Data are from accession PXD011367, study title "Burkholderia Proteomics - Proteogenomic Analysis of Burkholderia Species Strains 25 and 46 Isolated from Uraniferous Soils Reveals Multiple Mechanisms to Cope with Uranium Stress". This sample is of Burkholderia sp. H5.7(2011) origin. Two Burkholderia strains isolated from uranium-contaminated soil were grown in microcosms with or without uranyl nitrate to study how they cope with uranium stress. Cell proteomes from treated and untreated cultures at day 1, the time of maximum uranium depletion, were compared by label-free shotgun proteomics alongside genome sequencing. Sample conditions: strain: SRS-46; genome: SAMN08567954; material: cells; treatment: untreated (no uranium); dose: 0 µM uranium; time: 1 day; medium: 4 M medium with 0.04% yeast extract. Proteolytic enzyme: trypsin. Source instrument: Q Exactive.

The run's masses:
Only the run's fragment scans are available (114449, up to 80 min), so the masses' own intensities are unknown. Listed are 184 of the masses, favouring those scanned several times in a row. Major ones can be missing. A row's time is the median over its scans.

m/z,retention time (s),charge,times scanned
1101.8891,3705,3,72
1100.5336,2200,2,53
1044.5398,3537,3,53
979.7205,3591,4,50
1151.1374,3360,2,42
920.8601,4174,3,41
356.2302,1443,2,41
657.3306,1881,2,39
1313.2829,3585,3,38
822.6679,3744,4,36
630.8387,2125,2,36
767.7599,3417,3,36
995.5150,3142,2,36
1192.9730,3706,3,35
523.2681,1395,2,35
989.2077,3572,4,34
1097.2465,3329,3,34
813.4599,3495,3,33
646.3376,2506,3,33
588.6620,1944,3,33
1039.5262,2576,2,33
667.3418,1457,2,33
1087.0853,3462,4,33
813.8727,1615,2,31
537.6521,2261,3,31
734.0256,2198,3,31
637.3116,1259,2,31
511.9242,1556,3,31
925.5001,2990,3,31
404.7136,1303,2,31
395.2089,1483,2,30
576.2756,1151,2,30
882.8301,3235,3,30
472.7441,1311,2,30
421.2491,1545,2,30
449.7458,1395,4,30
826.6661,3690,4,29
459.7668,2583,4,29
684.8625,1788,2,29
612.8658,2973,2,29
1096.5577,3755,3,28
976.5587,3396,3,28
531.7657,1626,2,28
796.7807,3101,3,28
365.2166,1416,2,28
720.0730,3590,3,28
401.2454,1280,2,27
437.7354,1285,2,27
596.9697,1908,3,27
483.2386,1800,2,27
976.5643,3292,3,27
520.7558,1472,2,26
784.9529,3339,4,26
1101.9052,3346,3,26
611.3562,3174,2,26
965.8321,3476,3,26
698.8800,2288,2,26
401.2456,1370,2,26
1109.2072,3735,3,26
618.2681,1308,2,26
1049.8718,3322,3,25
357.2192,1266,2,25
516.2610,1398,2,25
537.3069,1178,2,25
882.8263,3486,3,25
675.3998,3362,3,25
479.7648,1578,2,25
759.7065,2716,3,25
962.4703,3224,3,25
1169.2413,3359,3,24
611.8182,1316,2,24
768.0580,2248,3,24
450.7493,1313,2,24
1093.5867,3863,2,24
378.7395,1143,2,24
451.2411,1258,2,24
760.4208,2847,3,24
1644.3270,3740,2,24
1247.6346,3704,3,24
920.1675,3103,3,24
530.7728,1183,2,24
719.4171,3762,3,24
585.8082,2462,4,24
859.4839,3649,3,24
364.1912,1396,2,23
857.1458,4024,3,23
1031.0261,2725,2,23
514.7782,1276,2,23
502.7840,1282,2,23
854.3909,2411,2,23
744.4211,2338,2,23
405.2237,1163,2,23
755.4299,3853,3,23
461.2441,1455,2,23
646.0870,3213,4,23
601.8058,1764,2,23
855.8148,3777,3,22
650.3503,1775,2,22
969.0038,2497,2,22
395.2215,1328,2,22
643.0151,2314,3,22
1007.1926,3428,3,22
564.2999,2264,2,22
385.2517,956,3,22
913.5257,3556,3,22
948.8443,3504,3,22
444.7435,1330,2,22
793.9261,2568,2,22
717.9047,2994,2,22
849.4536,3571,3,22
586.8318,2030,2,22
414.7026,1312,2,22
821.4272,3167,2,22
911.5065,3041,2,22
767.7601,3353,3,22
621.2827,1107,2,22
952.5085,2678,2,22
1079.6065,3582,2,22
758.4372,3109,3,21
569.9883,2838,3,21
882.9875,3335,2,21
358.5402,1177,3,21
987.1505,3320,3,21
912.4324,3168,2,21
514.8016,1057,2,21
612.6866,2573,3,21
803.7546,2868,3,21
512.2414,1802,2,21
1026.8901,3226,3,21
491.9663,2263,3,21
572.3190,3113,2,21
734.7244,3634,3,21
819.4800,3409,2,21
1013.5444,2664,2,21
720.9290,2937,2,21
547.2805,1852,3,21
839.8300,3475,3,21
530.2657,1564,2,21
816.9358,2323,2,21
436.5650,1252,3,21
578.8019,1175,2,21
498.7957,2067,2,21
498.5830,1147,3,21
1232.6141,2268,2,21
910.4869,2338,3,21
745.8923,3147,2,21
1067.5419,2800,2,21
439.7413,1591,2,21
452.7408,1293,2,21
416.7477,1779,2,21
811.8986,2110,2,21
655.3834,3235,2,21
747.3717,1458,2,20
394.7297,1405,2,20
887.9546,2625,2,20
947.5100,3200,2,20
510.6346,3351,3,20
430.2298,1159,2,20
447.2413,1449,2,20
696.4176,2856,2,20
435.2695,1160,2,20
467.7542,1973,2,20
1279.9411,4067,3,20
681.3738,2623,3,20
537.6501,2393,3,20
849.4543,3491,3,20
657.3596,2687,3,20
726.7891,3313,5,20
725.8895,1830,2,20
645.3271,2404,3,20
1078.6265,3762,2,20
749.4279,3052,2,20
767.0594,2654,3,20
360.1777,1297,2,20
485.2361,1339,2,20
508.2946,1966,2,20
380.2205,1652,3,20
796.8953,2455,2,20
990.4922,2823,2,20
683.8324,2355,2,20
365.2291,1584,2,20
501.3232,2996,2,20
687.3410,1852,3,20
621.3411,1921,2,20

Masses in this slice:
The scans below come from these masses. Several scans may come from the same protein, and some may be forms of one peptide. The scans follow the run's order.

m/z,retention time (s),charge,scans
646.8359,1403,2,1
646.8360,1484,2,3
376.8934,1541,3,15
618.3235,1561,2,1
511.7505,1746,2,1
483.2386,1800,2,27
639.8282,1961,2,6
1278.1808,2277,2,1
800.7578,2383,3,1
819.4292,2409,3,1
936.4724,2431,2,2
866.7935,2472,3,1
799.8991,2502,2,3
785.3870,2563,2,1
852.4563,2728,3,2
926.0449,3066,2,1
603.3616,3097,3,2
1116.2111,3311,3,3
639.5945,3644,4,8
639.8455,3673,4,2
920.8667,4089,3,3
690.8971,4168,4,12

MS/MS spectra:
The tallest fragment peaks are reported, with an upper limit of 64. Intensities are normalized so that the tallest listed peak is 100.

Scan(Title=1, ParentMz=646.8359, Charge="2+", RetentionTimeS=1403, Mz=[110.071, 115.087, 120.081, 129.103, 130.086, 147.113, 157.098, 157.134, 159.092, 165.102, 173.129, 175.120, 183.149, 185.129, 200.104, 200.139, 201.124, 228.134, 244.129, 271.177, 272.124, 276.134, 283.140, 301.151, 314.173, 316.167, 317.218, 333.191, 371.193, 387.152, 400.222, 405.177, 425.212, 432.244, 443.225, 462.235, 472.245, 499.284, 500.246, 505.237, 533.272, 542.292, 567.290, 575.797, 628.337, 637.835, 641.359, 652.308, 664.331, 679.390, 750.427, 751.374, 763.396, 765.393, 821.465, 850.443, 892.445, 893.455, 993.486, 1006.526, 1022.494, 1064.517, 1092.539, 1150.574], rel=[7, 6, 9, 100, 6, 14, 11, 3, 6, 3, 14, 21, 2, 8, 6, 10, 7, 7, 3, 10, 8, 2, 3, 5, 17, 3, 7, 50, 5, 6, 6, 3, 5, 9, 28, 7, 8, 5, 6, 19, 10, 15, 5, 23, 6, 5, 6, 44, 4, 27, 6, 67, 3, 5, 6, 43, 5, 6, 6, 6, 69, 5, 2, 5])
Top hit: AAKD[Carbamidomethyl]VVFGDSAR
Confidence: 0.90
Annotation:
115.087	a(2)
120.081	Imm-F
175.120	y(1)
200.139	AK internal
244.129	D[Carbamidomethyl]V-28 internal
271.177	b(3)
272.124	D[Carbamidomethyl]V internal
301.151	KD[Carbamidomethyl] internal
316.167	y(3)-17
333.191	y(3)
371.193	D[Carbamidomethyl]VV internal
400.222	KD[Carbamidomethyl]V internal
425.212	b(4)-18
443.225	b(4)
505.237	y(5)
542.292	b(5)
567.290	y(10)-17^2+
575.797	y(10)^2+
637.835	precursor-18^2+
641.359	b(6)
652.308	y(6)
751.374	y(7)
850.443	y(8)
1022.494	y(9)
1150.574	y(10)

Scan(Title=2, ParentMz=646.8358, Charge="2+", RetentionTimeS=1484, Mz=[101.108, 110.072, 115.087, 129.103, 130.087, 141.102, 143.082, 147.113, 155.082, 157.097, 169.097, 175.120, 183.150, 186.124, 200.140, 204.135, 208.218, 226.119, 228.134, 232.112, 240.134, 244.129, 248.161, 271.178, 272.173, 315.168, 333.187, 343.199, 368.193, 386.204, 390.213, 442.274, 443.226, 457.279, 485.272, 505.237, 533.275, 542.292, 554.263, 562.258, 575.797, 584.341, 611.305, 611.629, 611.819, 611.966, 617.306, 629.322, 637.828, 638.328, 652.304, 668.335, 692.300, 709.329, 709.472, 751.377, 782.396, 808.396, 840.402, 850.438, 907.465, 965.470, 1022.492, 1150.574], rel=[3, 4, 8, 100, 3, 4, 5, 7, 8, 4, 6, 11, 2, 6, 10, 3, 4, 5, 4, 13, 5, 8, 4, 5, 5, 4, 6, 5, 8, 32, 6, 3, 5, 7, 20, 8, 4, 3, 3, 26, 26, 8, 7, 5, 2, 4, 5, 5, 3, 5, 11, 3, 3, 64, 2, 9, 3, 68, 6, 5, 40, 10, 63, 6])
Same precursor as scan 1. A modification may sit on another residue here, which would move the fragments between the two sites. Shared peaks include scan 1's b(3), y(1), y(3), y(9) and y(10)^2+.
Top hit: AAKDVVFGD[Carbamidomethyl]SAR
Confidence: 0.70
Annotation:
101.108	Imm-K
115.087	a(2)
143.082	b(2)
175.120	y(1)
200.140	AK internal
244.129	KD internal
271.178	b(3)
315.168	AKD internal
333.187	y(3)
343.199	KDV internal
368.193	b(4)-18
386.204	b(4)
457.279	a(5)
485.272	b(5)
505.237	y(4)
562.258	y(5)
575.797	y(10)^2+
584.341	b(6)
637.828	precursor-18^2+
638.328	precursor-18^2+ M+1
692.300	y(6)-17
709.329	y(6)
808.396	y(7)
907.465	y(8)
1022.492	y(9)

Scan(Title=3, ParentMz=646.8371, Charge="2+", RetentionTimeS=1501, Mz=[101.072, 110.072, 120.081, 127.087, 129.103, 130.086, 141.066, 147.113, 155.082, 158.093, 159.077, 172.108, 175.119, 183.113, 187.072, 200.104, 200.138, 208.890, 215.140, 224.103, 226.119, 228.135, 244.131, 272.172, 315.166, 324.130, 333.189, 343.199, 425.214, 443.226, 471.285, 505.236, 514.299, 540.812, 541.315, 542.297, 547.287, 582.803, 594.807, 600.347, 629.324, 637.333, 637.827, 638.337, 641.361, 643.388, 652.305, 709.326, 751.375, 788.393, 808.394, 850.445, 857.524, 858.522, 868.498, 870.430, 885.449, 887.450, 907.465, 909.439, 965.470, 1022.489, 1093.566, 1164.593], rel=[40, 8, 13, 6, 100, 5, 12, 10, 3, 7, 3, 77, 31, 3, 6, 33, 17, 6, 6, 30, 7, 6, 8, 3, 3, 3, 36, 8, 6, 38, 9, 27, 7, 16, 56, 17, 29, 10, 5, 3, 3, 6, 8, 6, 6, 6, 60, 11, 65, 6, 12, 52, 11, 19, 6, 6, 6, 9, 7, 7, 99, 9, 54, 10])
The same precursor as scan 1, but 2 min later. A modification may sit on another residue here, which would move the fragments between the two sites. Shared peaks include that scan's b(5), b(6), y(1), y(3), y(5), y(6), y(7) and y(8).
Top hit: [Carbamidomethyl]-AAKDVVFGDSAR
Confidence: 0.85
Annotation:
101.072	a(1)
120.081	Imm-F
141.066	SA-18 internal
158.093	y(1)-17
159.077	SA internal
172.108	a(2)
175.119	y(1)
200.104	b(2)
200.138	AK internal
244.131	KD internal
315.166	AKD internal
333.189	y(3)
343.199	KDV internal
425.214	b(4)-18
443.226	b(4)
505.236	y(5)
514.299	a(5)
542.297	b(5)
547.287	y(10)^2+
582.803	y(11)^2+
637.827	precursor-18^2+
641.361	b(6)
652.305	y(6)
751.375	y(7)
850.445	y(8)
965.470	y(9)
1093.566	y(10)
1164.593	y(11)

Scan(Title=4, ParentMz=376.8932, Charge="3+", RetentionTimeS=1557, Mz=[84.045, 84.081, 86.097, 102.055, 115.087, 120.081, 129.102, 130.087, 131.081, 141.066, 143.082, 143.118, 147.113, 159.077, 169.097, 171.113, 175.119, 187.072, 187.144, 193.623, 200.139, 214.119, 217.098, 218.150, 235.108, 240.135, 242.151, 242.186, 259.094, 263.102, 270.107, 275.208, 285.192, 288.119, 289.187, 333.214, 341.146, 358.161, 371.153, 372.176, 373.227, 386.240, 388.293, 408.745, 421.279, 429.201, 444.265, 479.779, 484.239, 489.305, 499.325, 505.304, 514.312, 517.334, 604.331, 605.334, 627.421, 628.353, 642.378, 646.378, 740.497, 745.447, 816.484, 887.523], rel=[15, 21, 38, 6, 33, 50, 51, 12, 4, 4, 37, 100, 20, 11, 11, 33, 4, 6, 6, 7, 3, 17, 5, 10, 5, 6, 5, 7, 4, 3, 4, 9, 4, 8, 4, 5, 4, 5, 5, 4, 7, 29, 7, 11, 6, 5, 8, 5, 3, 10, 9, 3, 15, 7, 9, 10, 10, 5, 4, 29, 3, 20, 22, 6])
Top hit: not identified

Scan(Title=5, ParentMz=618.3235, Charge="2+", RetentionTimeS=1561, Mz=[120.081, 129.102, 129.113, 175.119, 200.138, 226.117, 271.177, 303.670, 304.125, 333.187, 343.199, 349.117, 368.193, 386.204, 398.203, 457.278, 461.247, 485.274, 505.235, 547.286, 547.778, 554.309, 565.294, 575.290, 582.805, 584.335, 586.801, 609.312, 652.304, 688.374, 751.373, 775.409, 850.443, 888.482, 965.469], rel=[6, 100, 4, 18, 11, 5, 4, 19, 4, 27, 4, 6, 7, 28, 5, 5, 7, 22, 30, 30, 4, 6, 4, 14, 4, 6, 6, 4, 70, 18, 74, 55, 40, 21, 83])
Compared with scan 1, the neutral mass is about 57.02 Da lighter. The peaks in common include scan 1's b(3), y(1), y(3), y(5), y(6), y(7) and y(8). Shifted by that mass, divided by the ion's charge: that scan's b(4) to 386.204, b(5) to 485.274, b(6) to 584.335, y(9) to 965.469, y(10)^2+ to 547.286.
Top hit: AAKDVVFGDSAR
Confidence: 0.99
Annotation:
120.081	Imm-F
129.113	Imm-R
175.119	y(1)
200.138	AK internal
271.177	b(3)
333.187	y(3)
343.199	KDV internal
368.193	b(4)-18
386.204	b(4)
457.278	a(5)
485.274	b(5)
505.235	y(5)
547.286	y(10)^2+
582.805	y(11)^2+
584.335	b(6)
609.312	precursor-18^2+
652.304	y(6)
751.373	y(7)
850.443	y(8)
965.469	y(9)

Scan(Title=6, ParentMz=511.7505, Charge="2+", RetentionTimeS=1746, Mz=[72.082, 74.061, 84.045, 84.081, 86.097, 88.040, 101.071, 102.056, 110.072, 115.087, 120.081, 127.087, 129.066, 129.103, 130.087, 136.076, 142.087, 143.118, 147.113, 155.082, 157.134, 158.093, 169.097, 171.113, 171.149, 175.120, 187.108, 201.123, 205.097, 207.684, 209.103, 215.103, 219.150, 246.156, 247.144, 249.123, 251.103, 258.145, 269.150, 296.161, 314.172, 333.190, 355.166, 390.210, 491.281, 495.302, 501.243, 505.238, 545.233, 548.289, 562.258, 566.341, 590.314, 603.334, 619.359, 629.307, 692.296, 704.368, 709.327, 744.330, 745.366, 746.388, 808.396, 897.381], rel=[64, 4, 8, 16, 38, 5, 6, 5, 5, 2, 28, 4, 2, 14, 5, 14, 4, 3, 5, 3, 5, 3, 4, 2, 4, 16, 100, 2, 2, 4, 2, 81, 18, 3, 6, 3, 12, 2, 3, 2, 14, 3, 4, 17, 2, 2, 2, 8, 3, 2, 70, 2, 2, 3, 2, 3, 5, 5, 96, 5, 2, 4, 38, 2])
Top hit: DVVFGD[Carbamidomethyl]SAR
Confidence: 0.65
Annotation:
72.082	Imm-V
88.040	a(1)
120.081	Imm-F
158.093	y(1)-17
175.120	y(1)
187.108	a(2)
205.097	FG internal
215.103	b(2)
219.150	VF-28 internal
246.156	y(2)
247.144	VF internal
296.161	b(3)-18
314.172	b(3)
333.190	y(3)
355.166	y(6)^2+
505.238	y(4)
545.233	y(5)-17
562.258	y(5)
692.296	y(6)-17
709.327	y(6)
808.396	y(7)

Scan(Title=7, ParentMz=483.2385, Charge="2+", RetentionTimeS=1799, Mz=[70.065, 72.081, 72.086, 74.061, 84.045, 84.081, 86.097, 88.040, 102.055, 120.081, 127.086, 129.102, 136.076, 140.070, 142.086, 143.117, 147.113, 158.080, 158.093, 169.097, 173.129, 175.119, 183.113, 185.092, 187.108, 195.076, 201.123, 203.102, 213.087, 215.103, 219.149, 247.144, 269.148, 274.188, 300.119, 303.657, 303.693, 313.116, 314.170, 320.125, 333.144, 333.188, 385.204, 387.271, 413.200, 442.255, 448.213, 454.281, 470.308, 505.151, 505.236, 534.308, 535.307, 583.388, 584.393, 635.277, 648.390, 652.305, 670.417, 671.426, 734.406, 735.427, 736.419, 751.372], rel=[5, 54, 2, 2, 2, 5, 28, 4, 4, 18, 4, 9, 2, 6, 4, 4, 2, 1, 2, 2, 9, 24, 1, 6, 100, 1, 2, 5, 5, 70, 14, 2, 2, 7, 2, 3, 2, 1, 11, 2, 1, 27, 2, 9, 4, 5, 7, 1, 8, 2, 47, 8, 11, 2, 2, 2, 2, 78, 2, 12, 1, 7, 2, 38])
Compared with scan 5, this peptide measures about 270.17 Da lighter. Shared peaks include scan 5's y(1), y(3), y(5), y(6) and y(7). Moved by the same mass: scan 5's b(5) to 215.103 (b(2) here), b(6) to 314.170 (b(3) here).
Top hit: DVVFGDSAR
Confidence: 0.99
Annotation:
72.081	Imm-V
88.040	a(1)
120.081	Imm-F
158.093	y(1)-17
175.119	y(1)
187.108	a(2)
215.103	b(2)
219.149	VF-28 internal
247.144	VF internal
314.170	b(3)
320.125	FGD internal
333.188	y(3)
448.213	y(4)
505.236	y(5)
635.277	y(6)-17
652.305	y(6)
751.372	y(7)

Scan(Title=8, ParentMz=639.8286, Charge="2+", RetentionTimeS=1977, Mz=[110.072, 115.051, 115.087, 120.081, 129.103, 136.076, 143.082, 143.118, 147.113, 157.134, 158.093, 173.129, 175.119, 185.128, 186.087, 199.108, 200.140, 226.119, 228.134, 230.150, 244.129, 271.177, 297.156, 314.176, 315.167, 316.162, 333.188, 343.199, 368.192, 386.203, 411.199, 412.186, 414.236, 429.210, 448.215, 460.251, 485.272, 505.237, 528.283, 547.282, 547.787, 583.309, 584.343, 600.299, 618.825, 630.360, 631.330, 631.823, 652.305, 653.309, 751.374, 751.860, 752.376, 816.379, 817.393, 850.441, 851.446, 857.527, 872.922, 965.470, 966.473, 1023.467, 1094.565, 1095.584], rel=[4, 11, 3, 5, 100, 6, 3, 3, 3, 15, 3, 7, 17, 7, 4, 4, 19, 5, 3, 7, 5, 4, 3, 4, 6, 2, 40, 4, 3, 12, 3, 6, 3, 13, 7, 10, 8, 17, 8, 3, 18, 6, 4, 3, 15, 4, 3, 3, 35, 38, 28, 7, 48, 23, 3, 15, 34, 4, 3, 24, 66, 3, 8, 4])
Relative to scan 1, the neutral mass is about 14.01 Da lighter. The peaks in common include that scan's y(1), y(3), y(5), y(6), y(7) and y(8). Moved by the same mass: that scan's b(4) to 429.210, b(5) to 528.283.
Top hit: [Carbamyl]-AAKDVVFGDSAR
Confidence: 0.80
Annotation:
115.051	b(1)
120.081	Imm-F
158.093	a(2)
175.119	y(1)
186.087	b(2)
297.156	b(3)-17
315.167	AKD internal
316.162	y(3)-17
333.188	y(3)
343.199	KDV internal
411.199	b(4)-18
412.186	b(4)-17
414.236	AKDV internal
429.210	b(4)
448.215	y(4)
505.237	y(5)
528.283	b(5)
547.282	y(10)^2+
652.305	y(6)
751.374	y(7)
850.441	y(8)
965.470	y(9)

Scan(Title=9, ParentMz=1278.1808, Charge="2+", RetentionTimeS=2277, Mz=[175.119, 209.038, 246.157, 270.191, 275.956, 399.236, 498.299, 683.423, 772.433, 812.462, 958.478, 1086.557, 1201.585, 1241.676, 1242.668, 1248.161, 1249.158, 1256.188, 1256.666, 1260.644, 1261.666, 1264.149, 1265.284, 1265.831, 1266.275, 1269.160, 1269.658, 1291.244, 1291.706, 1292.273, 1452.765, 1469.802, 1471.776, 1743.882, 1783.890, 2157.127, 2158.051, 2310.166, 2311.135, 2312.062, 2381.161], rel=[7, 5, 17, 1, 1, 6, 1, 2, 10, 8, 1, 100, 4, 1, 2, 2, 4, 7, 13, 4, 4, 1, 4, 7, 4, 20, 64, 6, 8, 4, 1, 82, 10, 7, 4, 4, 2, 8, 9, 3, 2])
Top hit: RIEVGKENTTIIDGAGEAVNIEAR
Confidence: 0.99
Annotation:
175.119	y(1)
246.157	y(2)
270.191	b(2)
399.236	b(3)
498.299	b(4)
683.423	b(6)
772.433	y(7)
812.462	b(7)
1086.557	y(11)
1201.585	y(12)
1241.676	b(11)
1242.668	b(11) M+1
1269.160	precursor-18^2+
1269.658	precursor-17^2+
1452.765	b(13)-17
1469.802	b(13)
1743.882	y(17)
2157.127	y(21)
2310.166	b(22)

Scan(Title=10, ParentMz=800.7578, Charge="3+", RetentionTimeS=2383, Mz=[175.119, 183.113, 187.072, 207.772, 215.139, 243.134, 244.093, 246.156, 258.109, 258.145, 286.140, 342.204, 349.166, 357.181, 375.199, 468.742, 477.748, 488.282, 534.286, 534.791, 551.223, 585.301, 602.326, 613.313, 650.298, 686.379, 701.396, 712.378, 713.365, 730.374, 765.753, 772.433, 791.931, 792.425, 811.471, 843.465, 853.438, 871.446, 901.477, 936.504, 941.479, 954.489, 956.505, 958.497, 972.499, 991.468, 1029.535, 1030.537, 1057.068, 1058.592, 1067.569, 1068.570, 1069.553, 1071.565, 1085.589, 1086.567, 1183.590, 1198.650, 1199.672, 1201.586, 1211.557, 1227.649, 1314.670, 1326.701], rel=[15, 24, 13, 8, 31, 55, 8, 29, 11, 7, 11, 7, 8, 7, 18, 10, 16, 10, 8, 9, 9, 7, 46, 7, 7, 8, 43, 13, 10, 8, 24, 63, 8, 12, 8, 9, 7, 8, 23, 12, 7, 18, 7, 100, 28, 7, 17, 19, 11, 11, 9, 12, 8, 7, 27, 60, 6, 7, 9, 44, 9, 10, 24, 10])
Top hit: IEVGKENTTIIDGAGEAVNIEAR with an M+1 precursor
Confidence: 0.90
Annotation:
175.119	y(1)
187.072	GE internal
215.139	a(2)
243.134	b(2)
244.093	EN internal
246.156	y(2)
258.109	AGE internal
258.145	KE internal
286.140	EVG internal
342.204	b(3)
357.181	NIE internal
375.199	y(3)
477.748	b(9)-18^2+
488.282	y(4)
534.286	b(10)-18^2+
534.791	b(10)-17^2+
585.301	y(5)-17
602.326	y(5)
701.396	y(6)
712.378	b(14)-18^2+
772.433	y(7)
853.438	b(8)-18
871.446	b(8)
901.477	y(8)
941.479	y(9)-17
954.489	b(9)-18
958.497	y(9)
972.499	b(9)
1029.535	y(10)
1030.537	y(10) M+1
1067.569	b(10)-18
1068.570	b(10)-17
1085.589	b(10)
1086.567	y(11)
1201.586	y(12)
1314.670	y(13)

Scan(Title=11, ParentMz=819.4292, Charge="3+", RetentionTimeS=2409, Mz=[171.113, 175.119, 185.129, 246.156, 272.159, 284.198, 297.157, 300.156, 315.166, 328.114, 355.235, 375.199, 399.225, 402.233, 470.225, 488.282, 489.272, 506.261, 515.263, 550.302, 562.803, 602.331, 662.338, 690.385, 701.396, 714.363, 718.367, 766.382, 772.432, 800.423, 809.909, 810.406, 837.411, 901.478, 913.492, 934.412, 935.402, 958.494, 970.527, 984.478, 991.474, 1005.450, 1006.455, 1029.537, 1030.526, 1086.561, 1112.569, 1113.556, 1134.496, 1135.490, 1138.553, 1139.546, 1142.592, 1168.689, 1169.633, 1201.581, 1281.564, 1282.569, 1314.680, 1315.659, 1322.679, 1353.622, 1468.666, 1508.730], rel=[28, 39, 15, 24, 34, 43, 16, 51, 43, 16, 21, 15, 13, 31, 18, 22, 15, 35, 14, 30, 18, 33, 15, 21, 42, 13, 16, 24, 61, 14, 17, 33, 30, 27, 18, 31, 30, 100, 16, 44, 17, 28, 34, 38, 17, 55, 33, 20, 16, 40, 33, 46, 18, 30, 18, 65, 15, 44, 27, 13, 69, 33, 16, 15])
Compared with scan 9, the neutral mass is about 99.08 Da lighter. Recurring here: scan 9's y(1), y(2), y(7), y(11) and y(12). Shifted by that mass: scan 9's b(2) to 171.113 (b(1) here), b(3) to 300.156 (b(2) here), b(4) to 399.225 (b(3) here), b(11) to 1142.592 (b(10) here).
Top hit: [Carbamidomethyl]-IEVGKENTTIIDGAGEAVNIEAR
Confidence: 0.80
Other possibilities: IE[Carbamidomethyl]VGKENTTIIDGAGEAVNIEAR, 0.10
Annotation (top candidate):
171.113	b(1)
175.119	y(1)
246.156	y(2)
272.159	a(2)
297.157	GKE-18 internal
300.156	b(2)
315.166	GKE internal
375.199	y(3)
399.225	b(3)
488.282	y(4)
506.261	b(9)-18^2+
515.263	b(9)^2+
562.803	b(10)-18^2+
602.331	y(5)
701.396	y(6)
714.363	b(13)^2+
772.432	y(7)
810.406	b(7)-17
901.478	y(8)
958.494	y(9)
1029.537	b(9)
1086.561	y(11)
1142.592	b(10)
1201.581	y(12)
1314.680	y(13)

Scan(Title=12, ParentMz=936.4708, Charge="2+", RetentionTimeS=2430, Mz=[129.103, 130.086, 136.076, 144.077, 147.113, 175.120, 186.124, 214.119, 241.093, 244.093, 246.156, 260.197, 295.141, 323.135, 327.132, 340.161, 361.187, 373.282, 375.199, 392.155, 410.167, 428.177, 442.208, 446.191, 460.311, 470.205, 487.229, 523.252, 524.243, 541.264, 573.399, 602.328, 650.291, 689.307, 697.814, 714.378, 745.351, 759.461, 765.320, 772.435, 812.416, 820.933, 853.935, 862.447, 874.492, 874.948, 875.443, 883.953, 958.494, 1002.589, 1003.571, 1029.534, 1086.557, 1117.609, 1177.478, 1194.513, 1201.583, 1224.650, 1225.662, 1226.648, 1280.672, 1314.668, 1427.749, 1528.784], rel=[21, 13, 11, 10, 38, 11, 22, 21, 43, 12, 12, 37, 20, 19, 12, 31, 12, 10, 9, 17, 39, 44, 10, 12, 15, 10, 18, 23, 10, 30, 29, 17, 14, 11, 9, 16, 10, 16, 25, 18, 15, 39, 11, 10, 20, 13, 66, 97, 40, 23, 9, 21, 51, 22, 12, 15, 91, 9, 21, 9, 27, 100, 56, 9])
Top hit: no peptide assigned

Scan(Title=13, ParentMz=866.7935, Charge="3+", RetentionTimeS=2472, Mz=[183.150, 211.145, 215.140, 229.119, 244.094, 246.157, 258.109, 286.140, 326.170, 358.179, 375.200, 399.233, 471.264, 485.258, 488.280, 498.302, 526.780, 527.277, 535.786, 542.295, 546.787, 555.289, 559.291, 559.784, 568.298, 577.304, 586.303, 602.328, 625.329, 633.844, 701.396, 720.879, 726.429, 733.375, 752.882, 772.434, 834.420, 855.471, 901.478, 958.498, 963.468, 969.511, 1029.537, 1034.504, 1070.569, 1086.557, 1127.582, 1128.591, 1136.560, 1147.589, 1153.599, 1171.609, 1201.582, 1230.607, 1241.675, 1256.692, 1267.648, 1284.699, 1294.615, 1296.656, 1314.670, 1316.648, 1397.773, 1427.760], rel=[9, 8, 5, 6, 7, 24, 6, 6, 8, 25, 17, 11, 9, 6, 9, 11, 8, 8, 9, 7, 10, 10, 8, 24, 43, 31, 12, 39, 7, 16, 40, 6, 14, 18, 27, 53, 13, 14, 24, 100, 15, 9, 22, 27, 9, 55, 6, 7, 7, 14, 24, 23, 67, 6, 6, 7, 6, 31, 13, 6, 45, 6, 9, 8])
Compared with scan 9, this peptide measures about 43.01 Da heavier. Recurring here: that scan's b(3), b(4), y(2), y(7), y(11) and y(12). Moved by the same mass: that scan's b(6) to 726.429, b(7) to 855.471, b(11) to 1284.699.
Top hit: RIEVGK[Carbamyl]ENTTIIDGAGEAVNIEAR
Confidence: 0.90
Annotation:
215.140	TI internal
229.119	EV internal
244.094	EN internal
246.157	y(2)
258.109	AGE internal
286.140	EVG internal
375.200	y(3)
399.233	b(3)
485.258	b(8)^2+
488.280	y(4)
498.302	b(4)
526.780	b(9)-18^2+
527.277	b(9)-17^2+
535.786	b(9)^2+
577.304	b(10)-18^2+
586.303	b(10)^2+
602.328	y(5)
633.844	b(11)-18^2+
701.396	y(6)
726.429	b(6)
772.434	y(7)
855.471	b(7)
901.478	y(8)
958.498	y(9)
969.511	b(8)
1029.537	y(10)
1070.569	b(9)
1086.557	y(11)
1153.599	b(10)-18
1171.609	b(10)
1201.582	y(12)
1256.692	a(11)
1284.699	b(11)
1296.656	y(13)-18
1314.670	y(13)
1397.773	b(12)
1427.760	y(14)

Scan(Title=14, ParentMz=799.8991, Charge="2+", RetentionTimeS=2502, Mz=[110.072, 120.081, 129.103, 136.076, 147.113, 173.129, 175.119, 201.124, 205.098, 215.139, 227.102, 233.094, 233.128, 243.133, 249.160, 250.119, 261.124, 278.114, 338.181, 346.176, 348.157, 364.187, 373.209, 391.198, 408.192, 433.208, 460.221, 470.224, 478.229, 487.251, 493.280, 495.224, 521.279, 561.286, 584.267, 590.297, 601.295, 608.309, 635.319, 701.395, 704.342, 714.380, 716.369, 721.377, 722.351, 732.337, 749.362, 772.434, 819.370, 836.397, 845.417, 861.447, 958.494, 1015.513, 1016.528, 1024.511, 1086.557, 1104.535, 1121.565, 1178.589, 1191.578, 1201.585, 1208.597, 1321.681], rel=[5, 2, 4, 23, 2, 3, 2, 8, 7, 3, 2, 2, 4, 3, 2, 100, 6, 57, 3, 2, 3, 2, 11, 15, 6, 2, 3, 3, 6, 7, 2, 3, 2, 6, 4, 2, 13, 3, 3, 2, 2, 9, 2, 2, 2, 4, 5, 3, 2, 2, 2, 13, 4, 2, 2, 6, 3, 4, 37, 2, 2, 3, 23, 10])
Top hit: [Carbamidomethyl]-GYLSPYFINNPEK
Confidence: 0.70
Annotation:
120.081	Imm-F
129.103	y(1)-18
136.076	Imm-Y
147.113	y(1)
173.129	LS-28 internal
201.124	LS internal
227.102	PE internal
233.128	PY-28 internal
250.119	a(2)
261.124	PY internal
278.114	b(2)
346.176	YLS-18 internal
348.157	SPY internal
364.187	YLS internal
373.209	y(3)
391.198	b(3)
408.192	PYF internal
460.221	b(4)-18
470.224	y(4)-17
478.229	b(4)
487.251	y(4)
495.224	SPYF internal
521.279	PYFI internal
561.286	y(9)^2+
584.267	y(5)-17
601.295	y(5)
635.319	PYFIN internal
714.380	y(6)
749.362	PYFINN internal
861.447	y(7)
1024.511	y(8)
1104.535	y(9)-17
1121.565	y(9)
1191.578	y(10)-17
1208.597	y(10)
1321.681	y(11)

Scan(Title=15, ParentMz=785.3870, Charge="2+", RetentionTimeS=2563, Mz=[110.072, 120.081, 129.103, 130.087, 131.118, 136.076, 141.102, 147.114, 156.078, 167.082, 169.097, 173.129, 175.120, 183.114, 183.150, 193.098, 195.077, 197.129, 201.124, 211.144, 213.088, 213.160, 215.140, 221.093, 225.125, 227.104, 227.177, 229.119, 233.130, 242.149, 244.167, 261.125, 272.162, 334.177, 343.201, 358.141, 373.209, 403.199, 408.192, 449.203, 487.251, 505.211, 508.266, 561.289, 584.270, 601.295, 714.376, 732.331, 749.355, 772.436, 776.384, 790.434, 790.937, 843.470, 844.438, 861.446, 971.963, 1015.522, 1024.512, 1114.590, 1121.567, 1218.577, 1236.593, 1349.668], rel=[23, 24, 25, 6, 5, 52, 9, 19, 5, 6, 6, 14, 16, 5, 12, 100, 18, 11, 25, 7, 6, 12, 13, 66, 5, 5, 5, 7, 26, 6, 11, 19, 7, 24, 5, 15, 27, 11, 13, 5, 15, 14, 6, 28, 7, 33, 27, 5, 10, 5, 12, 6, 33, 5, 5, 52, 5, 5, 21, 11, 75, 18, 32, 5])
Top hit: GYLS[Formyl]PYFINNPEK
Confidence: 0.90
Annotation:
120.081	Imm-F
129.103	y(1)-18
130.087	y(1)-17
136.076	Imm-Y
147.114	y(1)
193.098	a(2)
195.077	S[Formyl]P-18 internal
201.124	LS[Formyl]-28 internal
213.088	S[Formyl]P internal
221.093	b(2)
227.104	PE internal
229.119	LS[Formyl] internal
233.130	PY-28 internal
261.125	PY internal
334.177	b(3)
373.209	y(3)
408.192	PYF internal
449.203	b(4)
487.251	y(4)
561.289	y(9)^2+
584.270	y(5)-17
601.295	y(5)
714.376	y(6)
776.384	precursor-18^2+
861.446	y(7)
1024.512	y(8)
1121.567	y(9)
1218.577	y(10)-18
1236.593	y(10)
1349.668	y(11)

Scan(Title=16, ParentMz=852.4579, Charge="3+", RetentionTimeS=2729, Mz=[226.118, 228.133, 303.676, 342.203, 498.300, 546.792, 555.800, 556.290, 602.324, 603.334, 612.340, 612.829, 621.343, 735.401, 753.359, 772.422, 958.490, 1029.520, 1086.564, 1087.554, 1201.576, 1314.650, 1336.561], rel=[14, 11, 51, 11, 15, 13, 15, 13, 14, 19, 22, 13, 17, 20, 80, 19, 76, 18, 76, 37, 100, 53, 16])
Same neutral mass as scan 9, in a different charge state, but 8 min later. Recurring here: that scan's b(4), y(7), y(11) and y(12).
Top hit: RIEVGKENTTIIDGAGEAVNIEAR
Confidence: 0.90
Annotation:
228.133	NI internal
342.203	IEV internal
498.300	b(4)
555.800	b(10)-18^2+
556.290	b(10)-17^2+
602.324	y(5)
612.340	b(11)-18^2+
612.829	b(11)-17^2+
621.343	b(11)^2+
735.401	b(13)^2+
772.422	y(7)
958.490	y(9)
1029.520	y(10)
1086.564	y(11)
1201.576	y(12)
1314.650	y(13)

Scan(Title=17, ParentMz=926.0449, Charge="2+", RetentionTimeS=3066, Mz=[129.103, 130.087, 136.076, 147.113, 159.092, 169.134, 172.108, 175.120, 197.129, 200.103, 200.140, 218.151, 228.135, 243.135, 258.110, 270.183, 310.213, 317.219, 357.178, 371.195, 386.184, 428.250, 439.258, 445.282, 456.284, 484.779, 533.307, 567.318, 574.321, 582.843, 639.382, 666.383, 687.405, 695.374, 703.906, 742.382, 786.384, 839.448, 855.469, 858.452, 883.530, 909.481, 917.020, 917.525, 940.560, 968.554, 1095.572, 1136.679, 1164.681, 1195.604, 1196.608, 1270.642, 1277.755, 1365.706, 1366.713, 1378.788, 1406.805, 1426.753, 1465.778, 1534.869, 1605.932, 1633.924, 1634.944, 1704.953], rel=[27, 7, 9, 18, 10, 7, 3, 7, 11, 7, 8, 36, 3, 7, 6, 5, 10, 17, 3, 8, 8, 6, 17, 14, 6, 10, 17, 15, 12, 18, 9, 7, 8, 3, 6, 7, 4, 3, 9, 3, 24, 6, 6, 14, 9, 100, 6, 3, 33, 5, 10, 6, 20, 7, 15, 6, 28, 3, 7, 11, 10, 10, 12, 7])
Top hit: [Carbamyl]-ISNIRDLLPVLEQVAK
Confidence: 0.35
Annotation:
129.103	a(1)
130.087	y(1)-17
147.113	y(1)
169.134	PV-28 internal
197.129	PV internal
200.140	y(2)-18
218.151	y(2)
228.135	NI internal
243.135	LE internal
258.110	EQ internal
310.213	LPV internal
317.219	y(3)
357.178	EQV internal
371.195	LEQ internal
428.250	y(4)-17
439.258	DLLP internal
445.282	y(4)
484.779	b(8)^2+
533.307	b(9)^2+
567.318	PVLEQ internal
574.321	y(5)
582.843	b(10)^2+
639.382	b(11)^2+
666.383	PVLEQV internal
687.405	y(6)
703.906	b(12)^2+
742.382	b(6)
855.469	b(7)
883.530	y(8)
917.525	precursor-17^2+
940.560	a(8)
968.554	b(8)
1136.679	a(10)
1164.681	b(10)
1277.755	b(11)
1406.805	b(12)
1534.869	b(13)
1605.932	a(14)
1633.924	b(14)
1704.953	b(15)

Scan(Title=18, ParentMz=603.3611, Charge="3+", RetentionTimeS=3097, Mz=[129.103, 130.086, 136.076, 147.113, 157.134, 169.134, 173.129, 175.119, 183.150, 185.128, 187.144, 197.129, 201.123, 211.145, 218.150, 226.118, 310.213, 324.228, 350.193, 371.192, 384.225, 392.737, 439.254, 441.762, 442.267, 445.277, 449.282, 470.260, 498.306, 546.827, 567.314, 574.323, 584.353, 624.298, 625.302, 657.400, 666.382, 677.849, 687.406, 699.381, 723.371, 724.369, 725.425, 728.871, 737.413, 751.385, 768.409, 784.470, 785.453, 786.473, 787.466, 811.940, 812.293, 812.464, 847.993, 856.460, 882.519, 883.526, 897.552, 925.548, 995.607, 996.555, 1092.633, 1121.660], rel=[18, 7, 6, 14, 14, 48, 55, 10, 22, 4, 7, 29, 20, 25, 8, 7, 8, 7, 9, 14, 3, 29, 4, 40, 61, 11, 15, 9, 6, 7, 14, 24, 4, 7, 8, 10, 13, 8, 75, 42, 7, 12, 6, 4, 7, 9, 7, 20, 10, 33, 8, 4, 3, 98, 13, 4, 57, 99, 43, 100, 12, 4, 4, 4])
Top hit: ISNIRDLLPVLEQVAK
Confidence: 0.99
Annotation:
129.103	y(1)-18
130.086	y(1)-17
147.113	y(1)
169.134	PV-28 internal
173.129	a(2)
183.150	LP-28 internal
197.129	PV internal
201.123	b(2)
211.145	LP internal
218.150	y(2)
310.213	LPV internal
324.228	LLP internal
350.193	b(6)^2+
371.192	LEQ internal
439.254	DLLP internal
442.267	y(8)^2+
445.277	y(4)
470.260	VLEQ internal
498.306	IRDL internal
567.314	PVLEQ internal
574.323	y(5)
584.353	b(5)
666.382	PVLEQV internal
687.406	y(6)
699.381	b(6)
784.470	a(7)
786.473	y(7)
812.464	b(7)
847.993	y(15)^2+
883.526	y(8)
897.552	a(8)
925.548	b(8)
1121.660	b(10)

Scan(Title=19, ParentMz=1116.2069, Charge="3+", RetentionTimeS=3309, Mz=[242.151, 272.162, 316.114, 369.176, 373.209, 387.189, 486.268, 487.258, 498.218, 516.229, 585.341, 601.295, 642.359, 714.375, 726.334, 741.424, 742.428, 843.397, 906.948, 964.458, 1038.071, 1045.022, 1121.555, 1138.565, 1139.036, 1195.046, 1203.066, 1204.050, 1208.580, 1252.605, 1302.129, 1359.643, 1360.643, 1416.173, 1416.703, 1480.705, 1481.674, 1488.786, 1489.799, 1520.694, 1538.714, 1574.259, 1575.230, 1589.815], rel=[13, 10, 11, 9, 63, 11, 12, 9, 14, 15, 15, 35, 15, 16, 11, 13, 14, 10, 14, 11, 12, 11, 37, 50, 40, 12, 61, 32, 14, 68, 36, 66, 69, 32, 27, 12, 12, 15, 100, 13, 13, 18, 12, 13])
Against scan 15, the neutral mass is about 1776.84 Da heavier. The peaks in common include that scan's y(3), y(4), y(5), y(6) and y(9).
Top hit: SLADELDVVEGMQFDRGYLSPYFINNPEK
Confidence: 0.99
Annotation:
272.162	b(3)
316.114	ADE internal
369.176	b(4)-18
373.209	y(3)
387.189	b(4)
487.258	y(4)
498.218	b(5)-18
516.229	b(5)
601.295	y(5)
714.375	y(6)
726.334	b(7)-18
843.397	b(8)
906.948	y(15)^2+
1121.555	y(9)
1138.565	y(19)^2+
1203.066	y(20)^2+
1208.580	y(10)
1252.605	y(21)^2+
1302.129	y(22)^2+
1359.643	y(23)^2+
1416.173	y(24)^2+
1480.705	y(25)^2+

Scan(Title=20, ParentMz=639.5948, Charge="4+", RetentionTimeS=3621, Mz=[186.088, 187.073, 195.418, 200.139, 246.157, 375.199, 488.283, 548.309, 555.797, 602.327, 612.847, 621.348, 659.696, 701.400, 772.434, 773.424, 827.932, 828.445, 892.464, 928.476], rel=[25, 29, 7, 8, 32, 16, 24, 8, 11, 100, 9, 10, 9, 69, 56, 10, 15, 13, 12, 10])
The same neutral mass as scan 16, in a different charge state, but 15 min later. Shared peaks include that scan's b(11)^2+, y(5) and y(7).
Top hit: RIEVGKENTTIIDGAGEAVNIEAR
Confidence: 0.90
Annotation:
186.088	GAG internal
187.073	GE internal
246.157	y(2)
375.199	y(3)
488.283	y(4)
555.797	b(10)-18^2+
602.327	y(5)
621.348	b(11)^2+
701.400	y(6)
772.434	y(7)
892.464	b(17)^2+

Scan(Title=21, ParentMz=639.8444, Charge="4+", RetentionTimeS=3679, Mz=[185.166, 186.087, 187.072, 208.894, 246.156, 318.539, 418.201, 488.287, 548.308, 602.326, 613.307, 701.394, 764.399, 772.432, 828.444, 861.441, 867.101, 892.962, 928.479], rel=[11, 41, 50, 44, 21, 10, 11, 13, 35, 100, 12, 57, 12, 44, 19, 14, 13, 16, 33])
Against scan 20, this peptide measures about 1.00 Da heavier. The peaks in common include that scan's y(2), y(4), y(5), y(6) and y(7). Shifted by that mass, divided by the ion's charge: that scan's b(17)^2+ to 892.962.
Top hit: RIEVGKEN[Deamidated]TTIIDGAGEAVNIEAR
Confidence: 0.70
Annotation:
186.087	GAG internal
187.072	GE internal
246.156	y(2)
488.287	y(4)
602.326	y(5)
701.394	y(6)
764.399	b(14)^2+
772.432	y(7)
828.444	b(16)^2+
892.962	b(17)^2+
928.479	b(18)^2+

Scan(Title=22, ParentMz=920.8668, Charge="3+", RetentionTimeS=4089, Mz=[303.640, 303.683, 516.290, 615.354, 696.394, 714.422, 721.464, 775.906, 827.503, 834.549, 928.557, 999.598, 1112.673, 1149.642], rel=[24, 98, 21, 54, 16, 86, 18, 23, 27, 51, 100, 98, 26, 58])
Top hit: AGRPLLIIAEDIEGEALATLVVNNIR
Confidence: 0.90
Annotation:
516.290	y(4)
615.354	y(5)
696.394	b(13)^2+
714.422	y(6)
721.464	b(7)
827.503	y(7)
834.549	b(8)
928.557	y(8)
999.598	y(9)
1112.673	y(10)
1149.642	b(11)

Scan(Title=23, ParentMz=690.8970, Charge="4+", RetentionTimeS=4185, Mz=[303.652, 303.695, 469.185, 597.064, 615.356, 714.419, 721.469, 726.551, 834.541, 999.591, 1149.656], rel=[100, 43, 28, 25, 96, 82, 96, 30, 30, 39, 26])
Same neutral mass as scan 22, at another charge, but 2 min later. Shared peaks include that scan's b(7), b(11), y(5), y(6) and y(9).
Top hit: AGRPLLIIAEDIEGEALATLVVNNIR
Confidence: 0.60
Annotation:
615.356	y(5)
714.419	y(6)
721.469	b(7)
999.591	y(9)
1149.656	b(11)

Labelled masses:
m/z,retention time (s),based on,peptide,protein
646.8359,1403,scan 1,AAKD[Carbamidomethyl]VVFGDSAR,groEL
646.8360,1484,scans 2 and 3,[Carbamidomethyl]-AAKDVVFGDSAR,groEL
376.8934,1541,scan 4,not assigned,-
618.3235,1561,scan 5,AAKDVVFGDSAR,groEL
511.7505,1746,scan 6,DVVFGD[Carbamidomethyl]SAR (uncertain),"groEL, if the peptide is right"
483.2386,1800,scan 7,DVVFGDSAR,groEL
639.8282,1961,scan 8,[Carbamyl]-AAKDVVFGDSAR (uncertain),"groEL, if the peptide is right"
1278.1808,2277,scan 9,RIEVGKENTTIIDGAGEAVNIEAR,a variant or close relative of groEL
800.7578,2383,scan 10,IEVGKENTTIIDGAGEAVNIEAR with an M+1 precursor,a variant or close relative of groEL
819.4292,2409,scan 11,[Carbamidomethyl]-IEVGKENTTIIDGAGEAVNIEAR (site uncertain),a variant or close relative of groEL
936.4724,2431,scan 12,not assigned,-
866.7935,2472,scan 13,RIEVGK[Carbamyl]ENTTIIDGAGEAVNIEAR,a variant or close relative of groEL
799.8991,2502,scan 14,[Carbamidomethyl]-GYLSPYFINNPEK (uncertain),"a variant or close relative of groEL, if the peptide is right"
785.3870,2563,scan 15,GYLS[Formyl]PYFINNPEK,a variant or close relative of groEL
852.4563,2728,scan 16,RIEVGKENTTIIDGAGEAVNIEAR,a variant or close relative of groEL
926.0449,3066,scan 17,[Carbamyl]-ISNIRDLLPVLEQVAK (only a guess),"a variant or close relative of groEL, if the peptide is right"
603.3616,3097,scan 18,ISNIRDLLPVLEQVAK,a variant or close relative of groEL
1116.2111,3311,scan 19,SLADELDVVEGMQFDRGYLSPYFINNPEK,a variant or close relative of groEL
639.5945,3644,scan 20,RIEVGKENTTIIDGAGEAVNIEAR,a variant or close relative of groEL
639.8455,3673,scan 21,RIEVGKEN[Deamidated]TTIIDGAGEAVNIEAR (uncertain),"a variant or close relative of groEL, if the peptide is right"
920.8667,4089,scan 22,AGRPLLIIAEDIEGEALATLVVNNIR,a variant or close relative of groEL
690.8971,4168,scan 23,AGRPLLIIAEDIEGEALATLVVNNIR (uncertain),"a variant or close relative of groEL, if the peptide is right"

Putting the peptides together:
- Scans 1, 3, 5, 7, 9, 10, 11, 13, 15, 16, 18, 19, 20 and 22: 8 peptides of Chaperonin GroEL (groEL, Q9ZFE0, Burkholderia cepacia) or of its close relatives. Scans 2, 6, 8, 14, 17, 21 and 23 may belong here too.